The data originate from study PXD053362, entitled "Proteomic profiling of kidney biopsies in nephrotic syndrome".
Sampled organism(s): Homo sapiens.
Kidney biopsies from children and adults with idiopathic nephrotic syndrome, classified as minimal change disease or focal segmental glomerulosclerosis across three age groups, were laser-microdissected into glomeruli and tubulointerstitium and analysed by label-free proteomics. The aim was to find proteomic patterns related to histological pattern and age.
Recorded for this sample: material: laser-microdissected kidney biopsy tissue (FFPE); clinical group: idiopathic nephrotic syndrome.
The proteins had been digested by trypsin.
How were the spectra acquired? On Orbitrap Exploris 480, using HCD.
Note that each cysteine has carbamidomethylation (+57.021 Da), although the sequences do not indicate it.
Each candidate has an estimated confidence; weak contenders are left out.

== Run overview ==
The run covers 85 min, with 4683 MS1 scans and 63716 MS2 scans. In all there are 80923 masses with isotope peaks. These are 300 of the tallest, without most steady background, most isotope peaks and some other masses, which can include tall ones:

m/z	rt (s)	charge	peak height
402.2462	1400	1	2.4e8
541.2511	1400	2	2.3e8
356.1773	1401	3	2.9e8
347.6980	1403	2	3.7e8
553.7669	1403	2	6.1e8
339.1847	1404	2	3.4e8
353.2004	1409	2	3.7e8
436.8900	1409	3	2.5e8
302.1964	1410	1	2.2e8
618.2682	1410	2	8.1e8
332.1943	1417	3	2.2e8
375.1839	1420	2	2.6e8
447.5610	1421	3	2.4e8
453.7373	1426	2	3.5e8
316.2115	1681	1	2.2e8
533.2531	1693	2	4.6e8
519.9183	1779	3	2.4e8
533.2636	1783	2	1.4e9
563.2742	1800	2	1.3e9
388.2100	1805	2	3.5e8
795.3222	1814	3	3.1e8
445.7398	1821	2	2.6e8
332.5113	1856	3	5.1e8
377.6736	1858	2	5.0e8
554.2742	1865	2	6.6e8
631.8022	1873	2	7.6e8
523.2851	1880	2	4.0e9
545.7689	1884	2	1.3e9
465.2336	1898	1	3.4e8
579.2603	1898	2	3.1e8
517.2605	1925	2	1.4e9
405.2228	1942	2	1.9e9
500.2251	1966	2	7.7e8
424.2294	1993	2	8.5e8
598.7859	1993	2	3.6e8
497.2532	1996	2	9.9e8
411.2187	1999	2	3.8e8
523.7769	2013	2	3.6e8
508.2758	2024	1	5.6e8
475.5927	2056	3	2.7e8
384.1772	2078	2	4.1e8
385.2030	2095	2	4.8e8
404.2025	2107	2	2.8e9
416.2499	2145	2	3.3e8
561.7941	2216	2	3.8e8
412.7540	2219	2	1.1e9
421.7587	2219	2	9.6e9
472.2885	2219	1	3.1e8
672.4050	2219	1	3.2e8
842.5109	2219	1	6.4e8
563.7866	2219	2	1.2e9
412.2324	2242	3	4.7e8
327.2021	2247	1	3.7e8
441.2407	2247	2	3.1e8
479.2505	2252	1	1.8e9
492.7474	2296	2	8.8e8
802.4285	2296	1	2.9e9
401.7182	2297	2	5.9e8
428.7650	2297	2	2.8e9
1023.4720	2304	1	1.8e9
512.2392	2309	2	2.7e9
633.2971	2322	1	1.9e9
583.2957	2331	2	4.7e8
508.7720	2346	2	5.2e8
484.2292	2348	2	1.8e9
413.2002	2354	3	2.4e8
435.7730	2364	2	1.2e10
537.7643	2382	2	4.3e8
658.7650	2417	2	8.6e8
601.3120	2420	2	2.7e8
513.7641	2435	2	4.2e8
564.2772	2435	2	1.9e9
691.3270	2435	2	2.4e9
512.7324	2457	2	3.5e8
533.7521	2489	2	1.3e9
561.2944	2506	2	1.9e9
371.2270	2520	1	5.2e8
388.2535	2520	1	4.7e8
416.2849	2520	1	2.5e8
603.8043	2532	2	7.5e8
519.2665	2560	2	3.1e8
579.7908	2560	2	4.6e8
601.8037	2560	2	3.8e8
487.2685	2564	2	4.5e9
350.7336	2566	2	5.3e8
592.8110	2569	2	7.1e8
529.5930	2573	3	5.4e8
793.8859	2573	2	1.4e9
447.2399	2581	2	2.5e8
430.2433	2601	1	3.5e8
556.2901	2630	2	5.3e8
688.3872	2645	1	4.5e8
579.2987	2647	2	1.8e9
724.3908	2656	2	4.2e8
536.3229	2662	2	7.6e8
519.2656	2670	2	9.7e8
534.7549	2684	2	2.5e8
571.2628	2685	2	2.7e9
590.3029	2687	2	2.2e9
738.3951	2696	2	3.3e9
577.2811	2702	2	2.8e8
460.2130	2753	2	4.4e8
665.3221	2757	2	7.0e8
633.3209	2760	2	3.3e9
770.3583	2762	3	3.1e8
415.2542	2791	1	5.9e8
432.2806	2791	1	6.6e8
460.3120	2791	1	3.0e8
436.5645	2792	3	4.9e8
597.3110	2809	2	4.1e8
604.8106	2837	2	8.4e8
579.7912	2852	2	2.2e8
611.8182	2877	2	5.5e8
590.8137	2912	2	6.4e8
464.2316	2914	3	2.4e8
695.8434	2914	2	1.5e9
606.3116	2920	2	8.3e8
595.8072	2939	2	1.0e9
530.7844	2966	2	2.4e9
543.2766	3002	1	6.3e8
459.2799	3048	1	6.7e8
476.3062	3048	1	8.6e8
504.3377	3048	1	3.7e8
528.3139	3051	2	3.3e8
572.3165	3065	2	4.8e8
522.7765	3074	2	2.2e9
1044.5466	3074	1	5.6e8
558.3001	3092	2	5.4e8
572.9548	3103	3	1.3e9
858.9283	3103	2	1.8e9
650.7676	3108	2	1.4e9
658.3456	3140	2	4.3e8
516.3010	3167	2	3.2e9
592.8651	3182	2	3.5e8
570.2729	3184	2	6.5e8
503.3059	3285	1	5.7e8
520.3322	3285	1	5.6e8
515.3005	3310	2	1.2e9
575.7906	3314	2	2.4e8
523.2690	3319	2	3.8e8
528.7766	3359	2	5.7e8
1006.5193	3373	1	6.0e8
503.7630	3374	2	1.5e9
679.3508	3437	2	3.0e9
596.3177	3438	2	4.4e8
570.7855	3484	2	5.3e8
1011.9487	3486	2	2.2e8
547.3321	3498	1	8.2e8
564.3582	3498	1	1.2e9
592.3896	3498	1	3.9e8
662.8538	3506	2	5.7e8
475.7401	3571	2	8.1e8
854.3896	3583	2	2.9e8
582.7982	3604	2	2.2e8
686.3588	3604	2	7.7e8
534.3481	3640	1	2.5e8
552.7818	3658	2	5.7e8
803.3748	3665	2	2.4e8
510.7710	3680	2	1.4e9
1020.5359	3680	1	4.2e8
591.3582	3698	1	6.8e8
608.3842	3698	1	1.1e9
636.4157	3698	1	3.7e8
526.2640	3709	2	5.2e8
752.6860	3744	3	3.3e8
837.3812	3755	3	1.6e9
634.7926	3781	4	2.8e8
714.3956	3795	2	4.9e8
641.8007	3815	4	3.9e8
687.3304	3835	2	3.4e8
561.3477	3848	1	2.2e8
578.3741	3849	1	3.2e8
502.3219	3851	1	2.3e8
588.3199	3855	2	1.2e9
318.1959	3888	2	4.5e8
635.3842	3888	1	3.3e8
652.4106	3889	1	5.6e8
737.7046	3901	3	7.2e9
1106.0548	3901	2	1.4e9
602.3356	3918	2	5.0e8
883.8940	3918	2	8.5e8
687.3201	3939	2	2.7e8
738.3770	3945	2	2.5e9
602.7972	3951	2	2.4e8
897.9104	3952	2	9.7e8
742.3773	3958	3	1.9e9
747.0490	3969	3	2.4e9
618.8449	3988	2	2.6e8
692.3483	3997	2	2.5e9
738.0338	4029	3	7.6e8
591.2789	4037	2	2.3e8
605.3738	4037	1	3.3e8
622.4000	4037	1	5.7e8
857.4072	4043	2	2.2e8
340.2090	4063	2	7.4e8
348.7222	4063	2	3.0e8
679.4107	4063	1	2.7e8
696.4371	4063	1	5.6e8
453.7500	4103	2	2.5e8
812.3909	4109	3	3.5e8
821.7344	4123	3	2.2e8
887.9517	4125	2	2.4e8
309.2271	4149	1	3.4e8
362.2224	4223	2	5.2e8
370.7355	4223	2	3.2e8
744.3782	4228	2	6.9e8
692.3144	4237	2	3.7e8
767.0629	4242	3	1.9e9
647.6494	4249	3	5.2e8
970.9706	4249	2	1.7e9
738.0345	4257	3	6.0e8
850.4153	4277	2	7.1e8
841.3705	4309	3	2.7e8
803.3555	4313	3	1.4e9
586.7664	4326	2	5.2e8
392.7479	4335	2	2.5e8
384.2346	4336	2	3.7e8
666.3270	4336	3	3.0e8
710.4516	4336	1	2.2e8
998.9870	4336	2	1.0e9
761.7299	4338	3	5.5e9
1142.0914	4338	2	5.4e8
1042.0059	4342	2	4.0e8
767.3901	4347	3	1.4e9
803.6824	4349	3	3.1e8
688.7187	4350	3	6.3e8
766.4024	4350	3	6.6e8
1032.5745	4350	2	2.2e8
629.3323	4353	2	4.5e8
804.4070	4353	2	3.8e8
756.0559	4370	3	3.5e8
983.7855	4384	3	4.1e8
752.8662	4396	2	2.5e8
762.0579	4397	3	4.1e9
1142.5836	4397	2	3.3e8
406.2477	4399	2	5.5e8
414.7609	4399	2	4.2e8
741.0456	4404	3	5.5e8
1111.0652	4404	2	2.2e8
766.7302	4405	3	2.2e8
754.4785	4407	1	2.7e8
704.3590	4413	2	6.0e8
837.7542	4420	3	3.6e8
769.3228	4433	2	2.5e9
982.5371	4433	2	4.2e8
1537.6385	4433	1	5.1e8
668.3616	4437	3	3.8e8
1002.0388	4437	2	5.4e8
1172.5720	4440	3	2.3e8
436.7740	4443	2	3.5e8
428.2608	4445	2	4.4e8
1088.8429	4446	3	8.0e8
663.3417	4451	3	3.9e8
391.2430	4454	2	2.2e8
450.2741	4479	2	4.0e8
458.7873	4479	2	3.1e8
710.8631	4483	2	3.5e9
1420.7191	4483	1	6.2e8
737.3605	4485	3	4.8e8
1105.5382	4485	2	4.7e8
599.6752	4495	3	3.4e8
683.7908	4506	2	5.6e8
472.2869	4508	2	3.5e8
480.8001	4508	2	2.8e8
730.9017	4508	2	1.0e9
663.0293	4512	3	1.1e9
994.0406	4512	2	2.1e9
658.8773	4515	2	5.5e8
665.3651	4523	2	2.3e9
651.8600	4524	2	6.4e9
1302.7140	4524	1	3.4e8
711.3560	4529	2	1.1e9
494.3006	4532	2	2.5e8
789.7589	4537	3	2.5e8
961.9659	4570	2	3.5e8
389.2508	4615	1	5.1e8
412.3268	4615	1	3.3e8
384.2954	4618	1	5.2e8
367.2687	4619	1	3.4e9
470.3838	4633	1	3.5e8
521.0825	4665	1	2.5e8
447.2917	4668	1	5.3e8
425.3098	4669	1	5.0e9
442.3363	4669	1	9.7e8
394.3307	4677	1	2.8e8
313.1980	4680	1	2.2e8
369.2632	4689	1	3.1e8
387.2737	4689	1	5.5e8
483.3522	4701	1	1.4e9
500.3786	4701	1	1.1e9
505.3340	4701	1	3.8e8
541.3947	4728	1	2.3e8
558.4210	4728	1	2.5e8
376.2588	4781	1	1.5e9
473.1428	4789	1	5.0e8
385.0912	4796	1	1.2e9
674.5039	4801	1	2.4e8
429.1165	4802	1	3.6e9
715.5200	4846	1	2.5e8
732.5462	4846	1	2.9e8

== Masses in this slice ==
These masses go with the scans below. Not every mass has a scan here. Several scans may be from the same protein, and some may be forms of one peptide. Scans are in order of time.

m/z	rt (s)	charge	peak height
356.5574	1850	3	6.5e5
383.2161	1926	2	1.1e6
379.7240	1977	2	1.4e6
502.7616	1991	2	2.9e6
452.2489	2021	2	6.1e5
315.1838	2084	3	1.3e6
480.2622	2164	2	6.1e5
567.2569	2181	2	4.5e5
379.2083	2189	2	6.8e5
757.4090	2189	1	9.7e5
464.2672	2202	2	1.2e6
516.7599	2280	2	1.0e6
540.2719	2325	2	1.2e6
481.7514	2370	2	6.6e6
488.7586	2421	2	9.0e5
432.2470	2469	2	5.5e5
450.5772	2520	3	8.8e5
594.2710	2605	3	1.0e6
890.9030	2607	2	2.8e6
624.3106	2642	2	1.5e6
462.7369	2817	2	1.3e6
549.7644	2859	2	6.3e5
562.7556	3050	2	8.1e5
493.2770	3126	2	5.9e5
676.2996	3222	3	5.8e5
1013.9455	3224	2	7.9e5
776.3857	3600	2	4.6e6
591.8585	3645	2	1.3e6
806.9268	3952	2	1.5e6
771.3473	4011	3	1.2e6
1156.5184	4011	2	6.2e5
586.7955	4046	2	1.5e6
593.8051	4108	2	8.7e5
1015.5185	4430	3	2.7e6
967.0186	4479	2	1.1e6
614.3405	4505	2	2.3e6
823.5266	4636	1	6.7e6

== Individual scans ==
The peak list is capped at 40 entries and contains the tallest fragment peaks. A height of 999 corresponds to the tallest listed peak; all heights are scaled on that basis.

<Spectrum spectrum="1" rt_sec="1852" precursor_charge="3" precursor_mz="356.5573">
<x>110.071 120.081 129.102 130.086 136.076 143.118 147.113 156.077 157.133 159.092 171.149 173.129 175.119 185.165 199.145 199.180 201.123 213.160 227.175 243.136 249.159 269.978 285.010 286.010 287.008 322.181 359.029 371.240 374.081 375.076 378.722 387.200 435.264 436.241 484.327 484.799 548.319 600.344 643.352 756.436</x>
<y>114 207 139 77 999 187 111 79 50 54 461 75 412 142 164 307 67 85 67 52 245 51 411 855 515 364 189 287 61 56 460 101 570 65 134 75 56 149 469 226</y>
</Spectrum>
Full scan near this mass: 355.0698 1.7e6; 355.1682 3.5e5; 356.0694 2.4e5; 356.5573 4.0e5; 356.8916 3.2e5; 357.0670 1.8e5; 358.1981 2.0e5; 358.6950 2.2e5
Fragment assignments: a2 171.149, y1 175.119, b2 199.145, y6++ 322.181, y7++ 378.722, y3 387.200, y8++ 435.264, y9++ 484.799, y6 643.352, y7 756.436
Candidates, best first: {"VVLIGGK[+14.0157]PDR": "85%", "anything else": "15%"}

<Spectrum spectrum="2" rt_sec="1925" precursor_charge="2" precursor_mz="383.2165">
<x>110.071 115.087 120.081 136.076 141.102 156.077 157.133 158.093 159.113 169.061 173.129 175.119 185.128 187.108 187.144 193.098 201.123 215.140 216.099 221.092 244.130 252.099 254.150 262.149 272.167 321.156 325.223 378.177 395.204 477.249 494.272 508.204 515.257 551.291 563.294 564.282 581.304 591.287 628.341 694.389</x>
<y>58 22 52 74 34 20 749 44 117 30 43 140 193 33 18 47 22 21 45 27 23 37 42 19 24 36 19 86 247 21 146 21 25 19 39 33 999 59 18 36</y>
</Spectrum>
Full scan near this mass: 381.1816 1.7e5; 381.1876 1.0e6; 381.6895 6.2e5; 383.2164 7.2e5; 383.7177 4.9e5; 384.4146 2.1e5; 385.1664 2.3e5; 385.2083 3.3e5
Fragment assignments: Y immonium 136.076, a2 157.133, y1-NH3 158.093, internal SV-CO 159.113, internal LS-CO 173.129, y1 175.119, b2 185.128, internal SV 187.108, internal GY-CO 193.098, internal LS 201.123, internal GY 221.092, internal SVG 244.130, b3-H2O 254.150, y2-NH3 321.156, y3-NH3 378.177, y3 395.204, y4-NH3 477.249, y4 494.272, y5-H2O 563.294, y5-NH3 564.282, y5 581.304, y6 694.389
Candidates, best first: {"ALSVGYR": "99%"}

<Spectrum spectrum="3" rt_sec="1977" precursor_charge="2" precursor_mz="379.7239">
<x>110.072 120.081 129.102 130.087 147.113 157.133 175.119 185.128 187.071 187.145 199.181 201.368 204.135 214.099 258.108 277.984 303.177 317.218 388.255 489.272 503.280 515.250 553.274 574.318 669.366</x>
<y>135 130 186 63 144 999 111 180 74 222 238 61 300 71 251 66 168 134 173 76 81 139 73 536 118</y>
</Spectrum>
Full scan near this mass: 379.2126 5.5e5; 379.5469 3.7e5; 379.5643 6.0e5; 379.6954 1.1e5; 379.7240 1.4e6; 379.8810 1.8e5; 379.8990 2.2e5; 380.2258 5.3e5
Fragment assignments: y1-H2O 129.102, y1-NH3 130.087, y1 147.113, a2 157.133, b2 185.128, internal AD 187.071, y2 204.135, internal ADA 258.108, y3 317.218, y4 388.255, y5 503.280, y6 574.318
Candidates, best first: {"AIADALGK": "99%"}

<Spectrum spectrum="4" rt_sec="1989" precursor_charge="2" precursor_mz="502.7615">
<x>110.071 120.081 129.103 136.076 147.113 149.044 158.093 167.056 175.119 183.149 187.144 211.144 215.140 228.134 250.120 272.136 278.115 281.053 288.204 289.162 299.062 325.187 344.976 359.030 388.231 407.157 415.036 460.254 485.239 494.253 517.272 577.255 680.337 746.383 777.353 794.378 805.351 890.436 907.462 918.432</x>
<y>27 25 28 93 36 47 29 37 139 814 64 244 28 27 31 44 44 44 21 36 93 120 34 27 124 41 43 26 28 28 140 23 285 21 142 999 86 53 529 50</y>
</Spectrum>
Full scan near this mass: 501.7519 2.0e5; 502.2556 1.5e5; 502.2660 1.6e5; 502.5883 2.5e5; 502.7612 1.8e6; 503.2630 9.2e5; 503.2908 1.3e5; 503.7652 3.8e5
Fragment assignments: Y immonium 136.076, y1-NH3 158.093, y1 175.119, a2 183.149, b2 211.144, internal LN 228.134, internal NY-CO 250.120, y2-NH3 272.136, internal NY 278.115, y2 289.162, b3 325.187, y3 388.231, internal NYE 407.157, precursor-NH3++ 494.253, y4 517.272, y5 680.337, y6-NH3 777.353, y6 794.378, y7-NH3 890.436, y7 907.462
Candidates, best first: {"PLNYEVNR": "99%"}

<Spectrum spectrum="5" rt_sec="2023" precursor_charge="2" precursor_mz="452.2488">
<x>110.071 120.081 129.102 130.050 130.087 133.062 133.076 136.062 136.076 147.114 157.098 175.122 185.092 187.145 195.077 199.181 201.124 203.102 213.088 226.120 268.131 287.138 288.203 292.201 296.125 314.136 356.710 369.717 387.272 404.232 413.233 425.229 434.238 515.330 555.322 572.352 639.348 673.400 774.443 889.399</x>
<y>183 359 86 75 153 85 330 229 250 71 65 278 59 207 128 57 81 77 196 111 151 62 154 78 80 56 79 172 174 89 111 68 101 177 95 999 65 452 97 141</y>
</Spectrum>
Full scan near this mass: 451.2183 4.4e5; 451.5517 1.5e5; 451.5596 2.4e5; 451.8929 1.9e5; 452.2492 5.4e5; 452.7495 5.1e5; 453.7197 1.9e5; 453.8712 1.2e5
Fragment assignments: b1 130.050, y1 175.122, a2 203.102, b2-H2O 213.088, internal TGQ 287.138, y2 288.203, b3-H2O 314.136, y3 387.272, y4 515.330, y5-NH3 555.322, y5 572.352, y6 673.400, y7 774.443
Candidates, best first: {"[+42.0106]-STTGQVIR": "99%"}

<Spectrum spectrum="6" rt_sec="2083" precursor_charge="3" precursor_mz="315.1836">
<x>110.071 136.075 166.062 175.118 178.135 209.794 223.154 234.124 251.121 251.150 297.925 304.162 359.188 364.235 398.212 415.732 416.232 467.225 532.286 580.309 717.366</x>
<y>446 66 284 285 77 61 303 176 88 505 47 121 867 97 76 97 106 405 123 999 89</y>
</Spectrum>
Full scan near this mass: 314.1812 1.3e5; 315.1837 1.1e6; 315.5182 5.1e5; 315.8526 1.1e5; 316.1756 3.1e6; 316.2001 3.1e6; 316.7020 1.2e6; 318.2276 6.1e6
Fragment assignments: H immonium 110.071, Y immonium 136.075, y1 175.118, internal LH-CO 223.154, internal LH 251.150, y2 304.162, y5++ 359.188, b3 364.235, y6++ 415.732, y3 467.225, y4 580.309, y5 717.366
Candidates, best first: {"ILHLYER": "99%"}

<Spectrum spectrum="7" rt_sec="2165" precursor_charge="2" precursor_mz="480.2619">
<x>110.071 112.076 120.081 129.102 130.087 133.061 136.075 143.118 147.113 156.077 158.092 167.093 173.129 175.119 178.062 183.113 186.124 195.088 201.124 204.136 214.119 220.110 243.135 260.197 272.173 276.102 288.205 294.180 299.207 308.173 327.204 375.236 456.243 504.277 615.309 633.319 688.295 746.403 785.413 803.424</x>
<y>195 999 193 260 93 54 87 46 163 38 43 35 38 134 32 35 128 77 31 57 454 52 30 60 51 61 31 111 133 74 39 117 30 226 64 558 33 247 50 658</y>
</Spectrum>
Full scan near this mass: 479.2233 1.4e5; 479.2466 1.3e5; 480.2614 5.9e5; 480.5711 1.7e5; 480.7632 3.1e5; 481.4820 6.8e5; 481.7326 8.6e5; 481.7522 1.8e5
Fragment assignments: a1 129.102, y1-NH3 158.092, internal SL-CO 173.129, y1 175.119, internal SL-H2O 183.113, a2 186.124, internal SL 201.124, b2 214.119, b4-NH3++ 220.110, internal IE 243.135, y2 288.205, a3 299.207, b3 327.204, y3 375.236, b4 456.243, y4 504.277, y5-H2O 615.309, y5 633.319, y6 746.403, y7 803.424
Candidates, best first: {"K[+27.9949]GIEESLR": "85%", "anything else": "15%"}

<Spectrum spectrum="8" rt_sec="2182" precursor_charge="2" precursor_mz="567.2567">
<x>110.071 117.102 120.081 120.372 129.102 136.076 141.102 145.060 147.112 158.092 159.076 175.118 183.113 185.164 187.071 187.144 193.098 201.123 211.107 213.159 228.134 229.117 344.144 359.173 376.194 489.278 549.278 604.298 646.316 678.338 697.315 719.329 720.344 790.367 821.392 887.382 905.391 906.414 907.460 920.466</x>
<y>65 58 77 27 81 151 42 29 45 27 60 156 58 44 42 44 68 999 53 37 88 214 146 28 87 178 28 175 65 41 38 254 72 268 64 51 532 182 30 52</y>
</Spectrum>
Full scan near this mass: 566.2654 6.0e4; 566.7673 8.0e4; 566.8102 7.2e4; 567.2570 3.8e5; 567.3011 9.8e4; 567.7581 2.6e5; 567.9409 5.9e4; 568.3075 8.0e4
Fragment assignments: y1-NH3 158.092, internal DA-CO 159.076, y1 175.118, internal DA 187.071, a2 201.123, b2-H2O 211.107, internal IN 228.134, b2 229.117, b3 344.144, y3 376.194, y4 489.278, y5 604.298, y6 719.329, y7 790.367, y8-H2O 887.382, y8 905.391
Candidates, best first: {"DLDADDINSR": "99%"}

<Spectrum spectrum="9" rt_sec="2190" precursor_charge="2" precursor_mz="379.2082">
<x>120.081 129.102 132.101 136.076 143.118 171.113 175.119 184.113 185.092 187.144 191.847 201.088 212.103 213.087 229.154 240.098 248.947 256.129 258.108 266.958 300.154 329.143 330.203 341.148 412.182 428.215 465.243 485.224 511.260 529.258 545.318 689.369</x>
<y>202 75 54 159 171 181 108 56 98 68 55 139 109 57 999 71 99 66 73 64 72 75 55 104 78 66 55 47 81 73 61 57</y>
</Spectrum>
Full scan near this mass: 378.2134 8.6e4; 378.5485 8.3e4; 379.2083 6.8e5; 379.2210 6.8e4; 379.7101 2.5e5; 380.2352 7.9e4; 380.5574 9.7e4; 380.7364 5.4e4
Fragment assignments: y1 132.101, a2 143.118, b2 171.113, internal AE 201.088, y2 229.154, internal EQ-H2O 240.098, internal EQ 258.108, b3 300.154, internal AEQ 329.143, y3 330.203, b4 428.215, b5-H2O 511.260, b5 529.258
Candidates, best first: {"VAEQTPL": "95%"}

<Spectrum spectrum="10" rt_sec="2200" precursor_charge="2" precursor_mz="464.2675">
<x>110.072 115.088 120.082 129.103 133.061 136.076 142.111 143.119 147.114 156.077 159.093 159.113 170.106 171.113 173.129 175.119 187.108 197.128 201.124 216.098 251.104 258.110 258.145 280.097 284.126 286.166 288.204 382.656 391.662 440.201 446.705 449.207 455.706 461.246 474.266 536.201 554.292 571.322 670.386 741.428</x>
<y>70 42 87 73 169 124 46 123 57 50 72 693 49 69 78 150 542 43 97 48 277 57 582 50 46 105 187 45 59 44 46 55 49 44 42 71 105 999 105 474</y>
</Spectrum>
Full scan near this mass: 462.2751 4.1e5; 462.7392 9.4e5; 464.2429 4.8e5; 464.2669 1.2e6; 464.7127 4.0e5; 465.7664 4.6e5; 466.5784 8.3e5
Fragment assignments: internal VA-CO 143.119, a2 159.113, internal VA 171.113, y1 175.119, b2 187.108, internal VP 197.128, b3 258.145, internal PGE 284.126, y5++ 286.166, y2 288.204, y4 474.266, y5-NH3 554.292, y5 571.322, y6 670.386, y7 741.428
Candidates, best first: {"SVAVPGEIR": "99%"}

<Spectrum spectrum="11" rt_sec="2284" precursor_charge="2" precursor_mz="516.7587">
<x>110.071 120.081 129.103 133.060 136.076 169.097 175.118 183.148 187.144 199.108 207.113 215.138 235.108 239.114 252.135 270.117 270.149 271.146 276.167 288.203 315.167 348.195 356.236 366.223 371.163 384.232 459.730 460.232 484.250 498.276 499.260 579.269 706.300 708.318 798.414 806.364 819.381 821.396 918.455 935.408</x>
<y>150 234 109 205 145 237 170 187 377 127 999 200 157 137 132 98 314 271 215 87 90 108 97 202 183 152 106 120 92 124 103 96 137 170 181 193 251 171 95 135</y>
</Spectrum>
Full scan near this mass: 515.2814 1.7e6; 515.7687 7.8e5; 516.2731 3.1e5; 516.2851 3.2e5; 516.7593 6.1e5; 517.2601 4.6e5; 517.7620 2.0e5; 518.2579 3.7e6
Fragment assignments: H immonium 110.071, F immonium 120.081, y1 133.060, a2 207.113, b2 235.108, y2 270.117, internal GSAV 315.167, y3 371.163, y4 484.250, y8 798.414
Candidates, best first: {"SFGSAVITHN": "99%"}

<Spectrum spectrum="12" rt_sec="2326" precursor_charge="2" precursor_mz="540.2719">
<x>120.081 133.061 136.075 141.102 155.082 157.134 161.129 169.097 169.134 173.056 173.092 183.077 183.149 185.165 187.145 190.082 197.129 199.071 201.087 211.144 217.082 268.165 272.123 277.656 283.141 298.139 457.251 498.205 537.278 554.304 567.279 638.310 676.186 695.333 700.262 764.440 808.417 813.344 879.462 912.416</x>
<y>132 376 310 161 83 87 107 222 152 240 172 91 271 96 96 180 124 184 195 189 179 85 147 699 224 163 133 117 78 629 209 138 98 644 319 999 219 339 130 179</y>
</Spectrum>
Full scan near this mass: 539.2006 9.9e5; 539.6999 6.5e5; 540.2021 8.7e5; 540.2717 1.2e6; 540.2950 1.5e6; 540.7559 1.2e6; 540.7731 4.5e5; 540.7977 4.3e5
Fragment assignments: none made
Candidates, best first: unassigned

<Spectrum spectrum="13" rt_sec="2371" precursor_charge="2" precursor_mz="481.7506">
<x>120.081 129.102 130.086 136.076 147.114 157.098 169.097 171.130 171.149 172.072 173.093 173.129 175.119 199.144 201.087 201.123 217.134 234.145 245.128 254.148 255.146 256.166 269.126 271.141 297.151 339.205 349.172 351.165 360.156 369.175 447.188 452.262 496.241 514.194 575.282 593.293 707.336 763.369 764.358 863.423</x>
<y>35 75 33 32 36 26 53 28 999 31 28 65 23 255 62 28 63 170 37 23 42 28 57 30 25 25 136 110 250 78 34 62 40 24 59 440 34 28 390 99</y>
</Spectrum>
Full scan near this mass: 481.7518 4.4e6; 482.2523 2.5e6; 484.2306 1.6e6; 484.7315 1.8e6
Fragment assignments: F immonium 120.081, y1-H2O 129.102, y1-NH3 130.086, y1 147.114, internal VG 157.098, a2 171.149, internal GN 172.072, b2 199.144, internal PF-CO 217.134, y2 234.145, internal PF 245.128, b3 256.166, internal GNP 269.126, internal VGN 271.141, y5++ 297.151, y3 349.172, internal PFD 360.156, internal PFDS 447.188, y4 496.241, y5-H2O 575.282, y5 593.293, y6 707.336, y7 764.358, y8 863.423
Candidates, best first: {"VVGNPFDSK": "99%"}

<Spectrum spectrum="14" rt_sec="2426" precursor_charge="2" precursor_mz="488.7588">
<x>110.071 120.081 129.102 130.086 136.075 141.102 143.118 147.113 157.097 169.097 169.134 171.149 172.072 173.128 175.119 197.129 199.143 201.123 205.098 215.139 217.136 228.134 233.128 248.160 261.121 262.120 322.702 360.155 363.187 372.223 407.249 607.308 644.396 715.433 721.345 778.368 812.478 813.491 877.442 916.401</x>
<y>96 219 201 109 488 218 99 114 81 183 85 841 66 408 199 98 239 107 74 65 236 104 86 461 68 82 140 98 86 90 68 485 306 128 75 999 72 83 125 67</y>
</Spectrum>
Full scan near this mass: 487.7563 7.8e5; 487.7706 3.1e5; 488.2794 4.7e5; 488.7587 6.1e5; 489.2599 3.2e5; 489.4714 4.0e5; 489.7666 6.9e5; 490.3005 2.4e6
Fragment assignments: none made
Candidates, best first: none found

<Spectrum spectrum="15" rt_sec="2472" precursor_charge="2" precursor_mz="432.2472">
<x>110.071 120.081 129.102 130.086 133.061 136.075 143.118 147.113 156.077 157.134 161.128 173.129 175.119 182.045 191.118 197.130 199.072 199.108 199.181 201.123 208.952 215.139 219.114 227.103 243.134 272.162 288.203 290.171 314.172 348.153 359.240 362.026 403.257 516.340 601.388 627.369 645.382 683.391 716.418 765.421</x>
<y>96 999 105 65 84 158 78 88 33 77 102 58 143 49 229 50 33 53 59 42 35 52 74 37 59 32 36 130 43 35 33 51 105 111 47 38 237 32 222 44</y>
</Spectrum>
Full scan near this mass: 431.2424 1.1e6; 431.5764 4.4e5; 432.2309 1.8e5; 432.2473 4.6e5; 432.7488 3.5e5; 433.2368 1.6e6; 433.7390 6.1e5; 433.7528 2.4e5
Fragment assignments: F immonium 120.081, y1-H2O 129.102, y1-NH3 130.086, y1 147.113, a2 191.118, internal EI-CO 215.139, b2 219.114, internal EI 243.134, y2-H2O 272.162, y2 290.171, internal AEI 314.172, b3 348.153, y3 403.257, y4 516.340, y5-H2O 627.369, y5 645.382, y6 716.418
Candidates, best first: {"FAEIIE[+14.0157]K": "90%"}

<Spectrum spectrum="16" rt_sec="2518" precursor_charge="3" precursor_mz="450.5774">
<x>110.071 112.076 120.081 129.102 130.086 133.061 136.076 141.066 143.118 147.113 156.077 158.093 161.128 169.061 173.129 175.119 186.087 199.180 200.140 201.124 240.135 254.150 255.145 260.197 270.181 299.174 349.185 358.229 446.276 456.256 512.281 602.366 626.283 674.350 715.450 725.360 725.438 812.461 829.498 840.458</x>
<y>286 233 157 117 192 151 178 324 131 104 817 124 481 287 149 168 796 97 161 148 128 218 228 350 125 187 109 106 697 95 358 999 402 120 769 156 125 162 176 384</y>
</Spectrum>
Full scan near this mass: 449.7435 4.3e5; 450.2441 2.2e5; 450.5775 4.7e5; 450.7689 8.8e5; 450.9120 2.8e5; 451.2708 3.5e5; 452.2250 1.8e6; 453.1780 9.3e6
Fragment assignments: H immonium 110.071, y1 156.077, y2 255.145, internal VLG 270.181, y5 512.281, b6 626.283, b7 725.360
Candidates, best first: {"TTHTGQVLGSLVH": "90%"}

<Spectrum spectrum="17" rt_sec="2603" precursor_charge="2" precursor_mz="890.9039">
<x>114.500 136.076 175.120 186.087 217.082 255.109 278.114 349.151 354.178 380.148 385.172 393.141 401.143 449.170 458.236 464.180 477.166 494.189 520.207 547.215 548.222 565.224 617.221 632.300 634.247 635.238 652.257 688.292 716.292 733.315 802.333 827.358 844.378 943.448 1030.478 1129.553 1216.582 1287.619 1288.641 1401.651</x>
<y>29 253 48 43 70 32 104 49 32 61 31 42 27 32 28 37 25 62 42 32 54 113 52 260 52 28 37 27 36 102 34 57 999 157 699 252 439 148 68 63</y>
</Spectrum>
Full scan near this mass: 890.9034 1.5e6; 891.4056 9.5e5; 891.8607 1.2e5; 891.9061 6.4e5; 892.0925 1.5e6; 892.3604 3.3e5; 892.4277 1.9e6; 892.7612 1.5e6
Fragment assignments: Y immonium 136.076, y1 175.120, internal NA 186.087, b2 217.082, internal YN 278.114, internal YNA 349.151, b3 380.148, internal DYN 393.141, y4 458.236, internal DYNA 464.180, b4-NH3 477.166, b4 494.189, b5-H2O 547.215, b5 565.224, y6 632.300, b6-H2O 634.247, b6-NH3 635.238, b6 652.257, b7-H2O 733.315, y8-NH3 827.358, y8 844.378, y9 943.448, y10 1030.478, y11 1129.553, y12 1216.582, y13 1287.619, y14 1401.651
Candidates, best first: {"TDYNASVSVPDSSGPER": "99%"}

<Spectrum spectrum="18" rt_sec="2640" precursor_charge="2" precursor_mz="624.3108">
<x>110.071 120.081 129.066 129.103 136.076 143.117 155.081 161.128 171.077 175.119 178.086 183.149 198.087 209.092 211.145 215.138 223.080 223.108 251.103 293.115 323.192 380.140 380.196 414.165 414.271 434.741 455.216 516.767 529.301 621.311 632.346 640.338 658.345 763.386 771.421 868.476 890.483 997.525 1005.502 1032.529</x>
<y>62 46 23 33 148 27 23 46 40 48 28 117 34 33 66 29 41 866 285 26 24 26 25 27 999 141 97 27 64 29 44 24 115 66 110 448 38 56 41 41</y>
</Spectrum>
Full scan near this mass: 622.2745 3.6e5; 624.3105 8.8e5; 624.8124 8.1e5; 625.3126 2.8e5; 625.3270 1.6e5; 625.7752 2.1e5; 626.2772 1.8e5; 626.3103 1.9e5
Fragment assignments: none made
Candidates, best first: no reliable match

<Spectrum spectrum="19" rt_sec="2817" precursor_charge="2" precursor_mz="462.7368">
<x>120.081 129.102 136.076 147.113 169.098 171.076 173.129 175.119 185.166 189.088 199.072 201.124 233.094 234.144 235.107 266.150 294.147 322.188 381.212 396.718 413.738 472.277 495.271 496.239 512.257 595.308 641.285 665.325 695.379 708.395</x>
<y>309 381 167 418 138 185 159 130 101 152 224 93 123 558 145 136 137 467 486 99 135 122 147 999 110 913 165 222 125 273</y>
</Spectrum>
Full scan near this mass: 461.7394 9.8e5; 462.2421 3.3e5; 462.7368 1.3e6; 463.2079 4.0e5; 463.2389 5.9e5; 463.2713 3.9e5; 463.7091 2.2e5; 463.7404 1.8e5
Fragment assignments: F immonium 120.081, y1-H2O 129.102, y1 147.113, internal SL-CO 173.129, a2 189.088, b2-H2O 199.072, internal SL 201.124, y2 234.144, internal FS 235.107, y3 381.212, y4 496.239, y5 595.308, y6 708.395
Candidates, best first: {"ESLVDFSK": "99%"}

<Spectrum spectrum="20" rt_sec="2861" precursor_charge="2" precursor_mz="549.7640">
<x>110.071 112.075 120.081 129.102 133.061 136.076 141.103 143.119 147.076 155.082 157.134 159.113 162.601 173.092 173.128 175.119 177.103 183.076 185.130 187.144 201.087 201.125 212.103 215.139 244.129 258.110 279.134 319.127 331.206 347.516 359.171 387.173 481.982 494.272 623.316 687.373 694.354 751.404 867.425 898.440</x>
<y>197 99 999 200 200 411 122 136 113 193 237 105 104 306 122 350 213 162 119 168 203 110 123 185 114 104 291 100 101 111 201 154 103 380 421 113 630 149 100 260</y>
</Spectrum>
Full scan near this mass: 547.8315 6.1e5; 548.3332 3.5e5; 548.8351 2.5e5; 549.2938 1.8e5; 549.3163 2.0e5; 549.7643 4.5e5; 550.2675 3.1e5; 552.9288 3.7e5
Fragment assignments: F immonium 120.081, Y immonium 136.076, a2 173.092, y1 175.119, b2-H2O 183.076, b2 201.087, b3 258.110, y3 331.206, y4 494.272, y5 623.316, y6 694.354, y8 898.440
Candidates, best first: {"EAGFAEYVGR": "99%"}

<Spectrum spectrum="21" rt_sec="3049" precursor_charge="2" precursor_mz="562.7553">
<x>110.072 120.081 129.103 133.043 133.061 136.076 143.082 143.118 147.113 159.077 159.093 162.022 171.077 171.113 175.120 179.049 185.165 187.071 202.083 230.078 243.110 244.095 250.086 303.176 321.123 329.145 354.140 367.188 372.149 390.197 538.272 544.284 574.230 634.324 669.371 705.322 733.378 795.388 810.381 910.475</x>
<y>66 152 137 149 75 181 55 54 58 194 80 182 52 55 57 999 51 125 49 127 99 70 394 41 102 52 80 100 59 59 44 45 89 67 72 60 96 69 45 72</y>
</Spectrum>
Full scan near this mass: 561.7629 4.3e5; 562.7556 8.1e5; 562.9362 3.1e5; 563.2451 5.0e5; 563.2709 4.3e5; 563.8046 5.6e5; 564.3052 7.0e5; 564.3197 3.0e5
Fragment assignments: C(cam) immonium 133.043, Y immonium 136.076, internal AA 143.082, internal GL-CO 143.118, a2 159.077, internal GL 171.113, y1 179.049, b2 187.071, internal GGQ 243.110, b3 244.095, y2 250.086, y3 321.123, b4-H2O 354.140, b4 372.149, b6-H2O 574.230, b7 705.322
Candidates, best first: {"EGGQYGLVAAC": "99%"}

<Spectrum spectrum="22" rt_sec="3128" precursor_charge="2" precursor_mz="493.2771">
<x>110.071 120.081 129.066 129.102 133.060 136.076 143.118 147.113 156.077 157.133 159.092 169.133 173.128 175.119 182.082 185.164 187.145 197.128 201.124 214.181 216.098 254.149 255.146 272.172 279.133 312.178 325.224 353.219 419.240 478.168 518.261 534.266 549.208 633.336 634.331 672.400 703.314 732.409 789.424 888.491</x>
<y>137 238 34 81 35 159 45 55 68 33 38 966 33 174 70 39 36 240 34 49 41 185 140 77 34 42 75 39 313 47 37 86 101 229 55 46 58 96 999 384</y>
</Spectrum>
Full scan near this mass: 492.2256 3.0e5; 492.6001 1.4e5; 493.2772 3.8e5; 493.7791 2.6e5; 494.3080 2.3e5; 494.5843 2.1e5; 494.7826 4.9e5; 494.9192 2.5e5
Fragment assignments: F immonium 120.081, a2 169.133, y1 175.119, b2 197.128, b3 254.149, y2-NH3 255.146, y2 272.172, a4 325.224, b4 353.219, y3 419.240, y4 534.266, y5 633.336, y6 732.409, y7 789.424, y8 888.491
Candidates, best first: {"PVGVVDFPR": "99%"}

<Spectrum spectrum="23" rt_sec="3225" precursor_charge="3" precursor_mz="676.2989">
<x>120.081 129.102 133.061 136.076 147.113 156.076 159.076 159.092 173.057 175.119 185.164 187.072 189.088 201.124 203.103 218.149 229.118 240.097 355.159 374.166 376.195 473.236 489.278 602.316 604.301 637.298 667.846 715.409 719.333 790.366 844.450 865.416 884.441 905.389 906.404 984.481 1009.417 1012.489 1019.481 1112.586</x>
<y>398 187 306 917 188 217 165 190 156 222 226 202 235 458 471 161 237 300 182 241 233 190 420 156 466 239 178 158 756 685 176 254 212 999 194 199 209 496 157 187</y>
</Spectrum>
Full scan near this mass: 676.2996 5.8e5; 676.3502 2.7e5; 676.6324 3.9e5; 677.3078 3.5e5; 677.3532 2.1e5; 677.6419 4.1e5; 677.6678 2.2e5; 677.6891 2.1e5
Compared with scan 8, the neutral mass is about 893.38 Da heavier. The peaks in common include scan 8's y1, y3, y4, y5, y6, y7 and y8.
Fragment assignments: Y immonium 136.076, internal DA-CO 159.076, y1 175.119, internal DA 187.072, b2 189.088, internal VE-CO 201.124, internal VE 229.118, b4 374.166, y3 376.195, b5 473.236, y4 489.278, y5 604.301, y6 719.333, y7 790.366, y8 905.389, b9 1009.417
Candidates, best first: {"TSGQVEEYDLDADDINSR": "99%"}

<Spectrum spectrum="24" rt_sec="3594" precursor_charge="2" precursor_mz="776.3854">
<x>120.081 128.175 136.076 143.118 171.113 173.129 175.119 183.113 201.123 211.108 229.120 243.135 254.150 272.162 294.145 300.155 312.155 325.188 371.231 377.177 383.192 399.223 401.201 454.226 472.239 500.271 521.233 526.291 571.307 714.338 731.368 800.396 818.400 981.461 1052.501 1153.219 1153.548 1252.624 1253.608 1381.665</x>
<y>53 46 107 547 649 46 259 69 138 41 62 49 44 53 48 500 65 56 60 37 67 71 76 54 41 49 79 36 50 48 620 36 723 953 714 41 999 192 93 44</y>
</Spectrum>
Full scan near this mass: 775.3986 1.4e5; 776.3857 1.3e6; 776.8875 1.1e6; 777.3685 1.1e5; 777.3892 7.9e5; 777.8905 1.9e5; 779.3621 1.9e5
Fragment assignments: Y immonium 136.076, a2 143.118, b2 171.113, internal VT-CO 173.129, y1 175.119, internal VT-H2O 183.113, internal VT 201.123, internal EV-H2O 211.108, internal EV 229.120, internal LE 243.135, a3 272.162, b3 300.155, a4 371.231, y3 377.177, b4 399.223, internal EVTA 401.201, b5 500.271, y5 521.233, b6 571.307, y7-NH3 714.338, y7 731.368, y8-H2O 800.396, y8 818.400, y9 981.461, y10 1052.501, y11 1153.548, y12 1252.624, y13 1381.665
Candidates, best first: {"GLEVTAYSPLGSSDR": "99%"}

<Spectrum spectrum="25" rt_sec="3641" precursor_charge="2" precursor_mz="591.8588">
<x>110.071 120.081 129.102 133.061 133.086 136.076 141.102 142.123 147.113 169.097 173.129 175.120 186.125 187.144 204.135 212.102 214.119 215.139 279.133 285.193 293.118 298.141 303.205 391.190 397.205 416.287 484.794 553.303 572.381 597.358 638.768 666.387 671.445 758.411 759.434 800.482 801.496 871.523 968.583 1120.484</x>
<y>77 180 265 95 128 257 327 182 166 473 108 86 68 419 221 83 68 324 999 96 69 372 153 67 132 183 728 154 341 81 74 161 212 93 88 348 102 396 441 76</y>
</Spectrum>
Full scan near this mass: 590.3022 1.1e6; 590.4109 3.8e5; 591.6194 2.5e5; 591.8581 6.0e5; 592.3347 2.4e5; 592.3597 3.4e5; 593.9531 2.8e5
Fragment assignments: y1-H2O 129.102, internal PA-CO 141.102, y1 147.113, internal PA 169.097, y2-H2O 186.125, a2 187.144, y2 204.135, b2 215.139, y3-H2O 285.193, internal PAE 298.141, y3 303.205, y4 416.287, y10++ 484.794, internal PAEVGV 553.303, y6 572.381, y7 671.445, y8 800.482, y9 871.523, y10 968.583
Candidates, best first: {"ITPAEVGVLVGK": "99%"}

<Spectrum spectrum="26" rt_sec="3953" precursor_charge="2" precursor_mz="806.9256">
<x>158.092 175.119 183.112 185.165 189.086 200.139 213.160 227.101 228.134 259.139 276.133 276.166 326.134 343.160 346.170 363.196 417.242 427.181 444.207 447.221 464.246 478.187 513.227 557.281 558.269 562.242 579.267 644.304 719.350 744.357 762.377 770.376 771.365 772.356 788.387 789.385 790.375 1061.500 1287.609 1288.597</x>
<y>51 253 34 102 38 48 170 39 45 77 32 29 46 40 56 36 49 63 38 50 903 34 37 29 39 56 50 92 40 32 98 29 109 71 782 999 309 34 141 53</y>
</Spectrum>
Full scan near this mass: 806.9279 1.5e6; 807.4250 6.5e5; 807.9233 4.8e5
Fragment assignments: a2 185.165, b2 213.160, y11++ 644.304, y6 719.350, y9 1061.500, y11 1287.609
Candidates, best first: {"VLLPENDLSEIENK": "60%", "anything else": "40%"}

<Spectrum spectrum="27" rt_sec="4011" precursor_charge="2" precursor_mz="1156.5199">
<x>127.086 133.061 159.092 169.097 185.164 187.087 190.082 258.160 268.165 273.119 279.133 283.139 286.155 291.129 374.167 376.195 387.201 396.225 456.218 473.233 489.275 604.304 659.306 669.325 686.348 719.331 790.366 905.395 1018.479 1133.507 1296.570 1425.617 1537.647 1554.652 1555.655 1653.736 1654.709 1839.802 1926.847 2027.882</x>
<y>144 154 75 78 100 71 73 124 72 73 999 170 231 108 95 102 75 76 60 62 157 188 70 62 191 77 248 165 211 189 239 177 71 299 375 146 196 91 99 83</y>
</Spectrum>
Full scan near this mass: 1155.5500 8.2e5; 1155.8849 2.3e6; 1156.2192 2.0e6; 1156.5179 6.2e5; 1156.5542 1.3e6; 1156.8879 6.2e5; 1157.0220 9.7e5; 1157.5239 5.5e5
Relative to scan 23, this peptide measures about 285.15 Da heavier. Shared peaks include that scan's y3, y4, y5, y6, y7 and y8.
Fragment assignments: W immonium 159.092, a2 258.160, internal SGQ 273.119, b2 286.155, internal TSGQ 374.167, y3 376.195, b3 387.201, b4-H2O 456.218, y4 489.275, y5 604.304, y6 719.331, y7 790.366, y8 905.395, y9 1018.479, y10 1133.507, y11 1296.570, y12 1425.617, y13 1554.652, y13 isotope 1555.655, y14 1653.736
Candidates, best first: {"VWTSGQVEEYDLDADDINSR": "99%"}

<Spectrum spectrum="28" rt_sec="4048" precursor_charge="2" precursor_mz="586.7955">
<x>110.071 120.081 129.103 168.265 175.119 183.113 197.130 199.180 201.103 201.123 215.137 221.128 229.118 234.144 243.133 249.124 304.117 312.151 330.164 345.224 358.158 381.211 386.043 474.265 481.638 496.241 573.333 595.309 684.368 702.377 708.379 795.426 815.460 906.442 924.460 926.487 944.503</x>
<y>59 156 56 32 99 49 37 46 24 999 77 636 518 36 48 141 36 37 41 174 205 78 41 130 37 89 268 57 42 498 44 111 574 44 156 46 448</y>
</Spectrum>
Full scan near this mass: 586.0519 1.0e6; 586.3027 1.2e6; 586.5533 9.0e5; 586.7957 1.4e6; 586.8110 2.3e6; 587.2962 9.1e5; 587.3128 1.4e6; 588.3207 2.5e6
Compared with scan 19, this peptide measures about 248.12 Da heavier. Shared peaks include scan 19's y2, y3, y4, y5 and y6.
Fragment assignments: F immonium 120.081, y1-H2O 129.103, a2 221.128, y2 234.144, b2 249.124, internal ESL 330.164, y3 381.211, y4 496.241, y5 595.309, y6 708.379, y7 795.426, y8-H2O 906.442, y8 924.460
Candidates, best first: {"TFESLVDFSK": "99%"}
Looks chimeric with: DLEIEVEGLR [z=2] - y1 175.119, b2 229.118, y3 345.224, b3 358.158, y4 474.265, y5 573.333, y6 702.377, y7 815.460, y8 944.503

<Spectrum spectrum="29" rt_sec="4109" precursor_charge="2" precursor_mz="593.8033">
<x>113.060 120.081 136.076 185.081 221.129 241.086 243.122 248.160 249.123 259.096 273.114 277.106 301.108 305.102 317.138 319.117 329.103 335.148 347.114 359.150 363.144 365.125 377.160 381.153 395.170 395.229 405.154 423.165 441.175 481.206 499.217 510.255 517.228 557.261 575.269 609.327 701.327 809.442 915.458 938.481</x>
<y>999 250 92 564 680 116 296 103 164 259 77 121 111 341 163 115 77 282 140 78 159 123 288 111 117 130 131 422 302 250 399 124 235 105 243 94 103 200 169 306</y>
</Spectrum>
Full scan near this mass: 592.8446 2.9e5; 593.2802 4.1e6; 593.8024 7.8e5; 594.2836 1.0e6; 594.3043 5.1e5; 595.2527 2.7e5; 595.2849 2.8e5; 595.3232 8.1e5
Fragment assignments: none made
Candidates, best first: unassigned

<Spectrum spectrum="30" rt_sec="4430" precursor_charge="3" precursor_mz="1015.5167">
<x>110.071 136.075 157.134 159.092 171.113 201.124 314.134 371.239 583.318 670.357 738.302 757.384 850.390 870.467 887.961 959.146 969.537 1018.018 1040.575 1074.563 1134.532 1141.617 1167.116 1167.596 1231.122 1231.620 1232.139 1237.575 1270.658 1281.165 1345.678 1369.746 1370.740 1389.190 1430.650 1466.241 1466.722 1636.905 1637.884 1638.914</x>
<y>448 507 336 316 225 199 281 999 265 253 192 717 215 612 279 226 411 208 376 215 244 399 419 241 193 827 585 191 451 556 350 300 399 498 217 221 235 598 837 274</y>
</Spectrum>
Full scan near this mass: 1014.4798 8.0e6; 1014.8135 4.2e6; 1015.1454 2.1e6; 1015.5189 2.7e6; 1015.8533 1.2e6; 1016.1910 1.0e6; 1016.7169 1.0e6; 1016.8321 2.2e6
Fragment assignments: none made
Candidates, best first: unidentified

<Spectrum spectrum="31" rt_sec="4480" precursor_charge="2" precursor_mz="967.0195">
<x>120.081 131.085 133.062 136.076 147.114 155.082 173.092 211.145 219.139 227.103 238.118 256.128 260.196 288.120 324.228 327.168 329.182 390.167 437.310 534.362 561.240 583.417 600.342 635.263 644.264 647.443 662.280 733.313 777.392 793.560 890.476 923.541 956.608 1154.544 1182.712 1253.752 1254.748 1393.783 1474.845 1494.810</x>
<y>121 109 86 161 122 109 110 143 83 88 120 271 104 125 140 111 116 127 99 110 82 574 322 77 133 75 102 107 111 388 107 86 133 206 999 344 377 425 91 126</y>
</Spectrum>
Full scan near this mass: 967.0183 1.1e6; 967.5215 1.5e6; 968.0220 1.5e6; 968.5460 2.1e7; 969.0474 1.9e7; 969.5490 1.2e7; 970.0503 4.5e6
Fragment assignments: Y immonium 136.076, y1 147.114, b2-H2O 155.082, b2 173.092, internal PL 211.145, internal PE 227.103, b3-H2O 256.128, y2 260.196, internal TAD 288.120, internal LPL 324.228, b4-H2O 327.168, internal PEY 390.167, internal LPLI 437.310, internal PLPLI 534.362, y5 583.417, b7-H2O 662.280, b8-H2O 733.313, y7 793.560, y8 956.608, y10 1182.712, y11 1253.752, y11 isotope 1254.748
Candidates, best first: {"ATTADGYAPEYPLPLIIK": "90%"}

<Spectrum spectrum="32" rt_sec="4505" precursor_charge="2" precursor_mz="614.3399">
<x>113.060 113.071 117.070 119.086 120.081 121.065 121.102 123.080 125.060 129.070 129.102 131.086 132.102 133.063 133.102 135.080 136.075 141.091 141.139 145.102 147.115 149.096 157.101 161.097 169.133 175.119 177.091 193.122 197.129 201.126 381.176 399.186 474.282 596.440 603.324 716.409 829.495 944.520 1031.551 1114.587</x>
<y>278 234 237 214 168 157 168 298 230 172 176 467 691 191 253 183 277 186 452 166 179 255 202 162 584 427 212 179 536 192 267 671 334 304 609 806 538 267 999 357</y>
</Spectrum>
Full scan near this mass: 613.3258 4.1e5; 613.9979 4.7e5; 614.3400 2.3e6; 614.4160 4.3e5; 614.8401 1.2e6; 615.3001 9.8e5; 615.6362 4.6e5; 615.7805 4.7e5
Fragment assignments: y1 175.119, b2 201.126, b4-H2O 381.176, b4 399.186, y3 474.282, y4 603.324, y5 716.409, y6 829.495, y9 1114.587
Candidates, best first: {"LSQ[-17.0265]SLLELWR": "75%", "anything else": "25%"}

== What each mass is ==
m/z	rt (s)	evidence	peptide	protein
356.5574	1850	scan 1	VVLIGGK[+14.0157]PDR	HNRNPK
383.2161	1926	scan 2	ALSVGYR	AKR1A1
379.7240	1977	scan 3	AIADALGK	UGT1A6 (or a close relative)
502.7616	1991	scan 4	PLNYEVNR	DSC1, a contaminant
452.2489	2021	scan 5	[+42.0106]-STTGQVIR	ADH6
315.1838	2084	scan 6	ILHLYER	PC
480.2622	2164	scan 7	K[+27.9949]GIEESLR	HADH
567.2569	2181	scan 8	DLDADDINSR	AQP1
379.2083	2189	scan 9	VAEQTPL	ALDH2 (or a close relative)
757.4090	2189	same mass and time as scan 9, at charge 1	VAEQTPL	ALDH2 (or a close relative)
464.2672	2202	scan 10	SVAVPGEIR	GGT1 (or a close relative)
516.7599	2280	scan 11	SFGSAVITHN	AQP1
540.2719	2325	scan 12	unlabelled	-
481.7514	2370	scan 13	VVGNPFDSK	ALDH2
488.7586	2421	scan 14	unlabelled	-
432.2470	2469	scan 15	FAEIIE[+14.0157]K	LAP3
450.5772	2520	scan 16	TTHTGQVLGSLVH	CES2
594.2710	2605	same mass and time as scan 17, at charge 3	TDYNASVSVPDSSGPER	HNRNPK
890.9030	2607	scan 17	TDYNASVSVPDSSGPER	HNRNPK
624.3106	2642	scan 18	unlabelled	-
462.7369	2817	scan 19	ESLVDFSK	HADH
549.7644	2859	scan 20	EAGFAEYVGR	TST
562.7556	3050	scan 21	EGGQYGLVAAC	HADHB
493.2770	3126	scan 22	PVGVVDFPR	ACY3
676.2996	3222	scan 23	TSGQVEEYDLDADDINSR	AQP1
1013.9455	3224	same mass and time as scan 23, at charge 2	TSGQVEEYDLDADDINSR	AQP1
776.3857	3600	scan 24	GLEVTAYSPLGSSDR	AKR1A1
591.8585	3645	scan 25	ITPAEVGVLVGK	PFN1
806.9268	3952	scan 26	VLLPENDLSEIENK (uncertain)	SERPINB7, if the peptide is right
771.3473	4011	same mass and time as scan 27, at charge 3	VWTSGQVEEYDLDADDINSR	AQP1
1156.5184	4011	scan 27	VWTSGQVEEYDLDADDINSR	AQP1
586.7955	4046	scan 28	TFESLVDFSK	HADH
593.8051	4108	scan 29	unlabelled	-
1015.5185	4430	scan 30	unlabelled	-
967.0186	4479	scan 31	ATTADGYAPEYPLPLIIK	DSC1, a contaminant
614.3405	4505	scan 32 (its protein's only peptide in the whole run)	LSQ[-17.0265]SLLELWR (uncertain)	DHX30, if the peptide is right (rests on one peptide)
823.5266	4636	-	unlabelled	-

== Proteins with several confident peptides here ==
- Scans 1 and 17: 2 peptides of Heterogeneous nuclear ribonucleoprotein K (HNRNPK, P61978). These scans cover residues 70-86 and 192-201 of its 463 residues.
- Scans 2 and 24: 2 peptides of Aldo-keto reductase family 1 member A1 (AKR1A1, P14550). These scans cover residues 36-42 and 204-218 of its 325 residues.
- Scans 4 and 31: 2 peptides of Desmocollin-1 (DSC1, Q08554), a common contaminant. These scans cover residues 214-231 and 421-428 of its 894 residues.
- Scans 7, 19 and 28: 3 peptides of Hydroxyacyl-coenzyme A dehydrogenase, mitochondrial (HADH, Q16836). These scans cover residues 68-75 and 193-202 of its 314 residues.
- Scans 8, 11, 23 and 27: 4 peptides of Aquaporin-1 (AQP1, P29972). These scans cover residues 196-205 and 244-263 of its 269 residues.
- Scans 9 and 13: 2 peptides of Aldehyde dehydrogenase, mitochondrial (ALDH2, P05091). These scans cover residues 210-216 and 347-355 of its 517 residues. 1 of the peptides could also come from a close relative.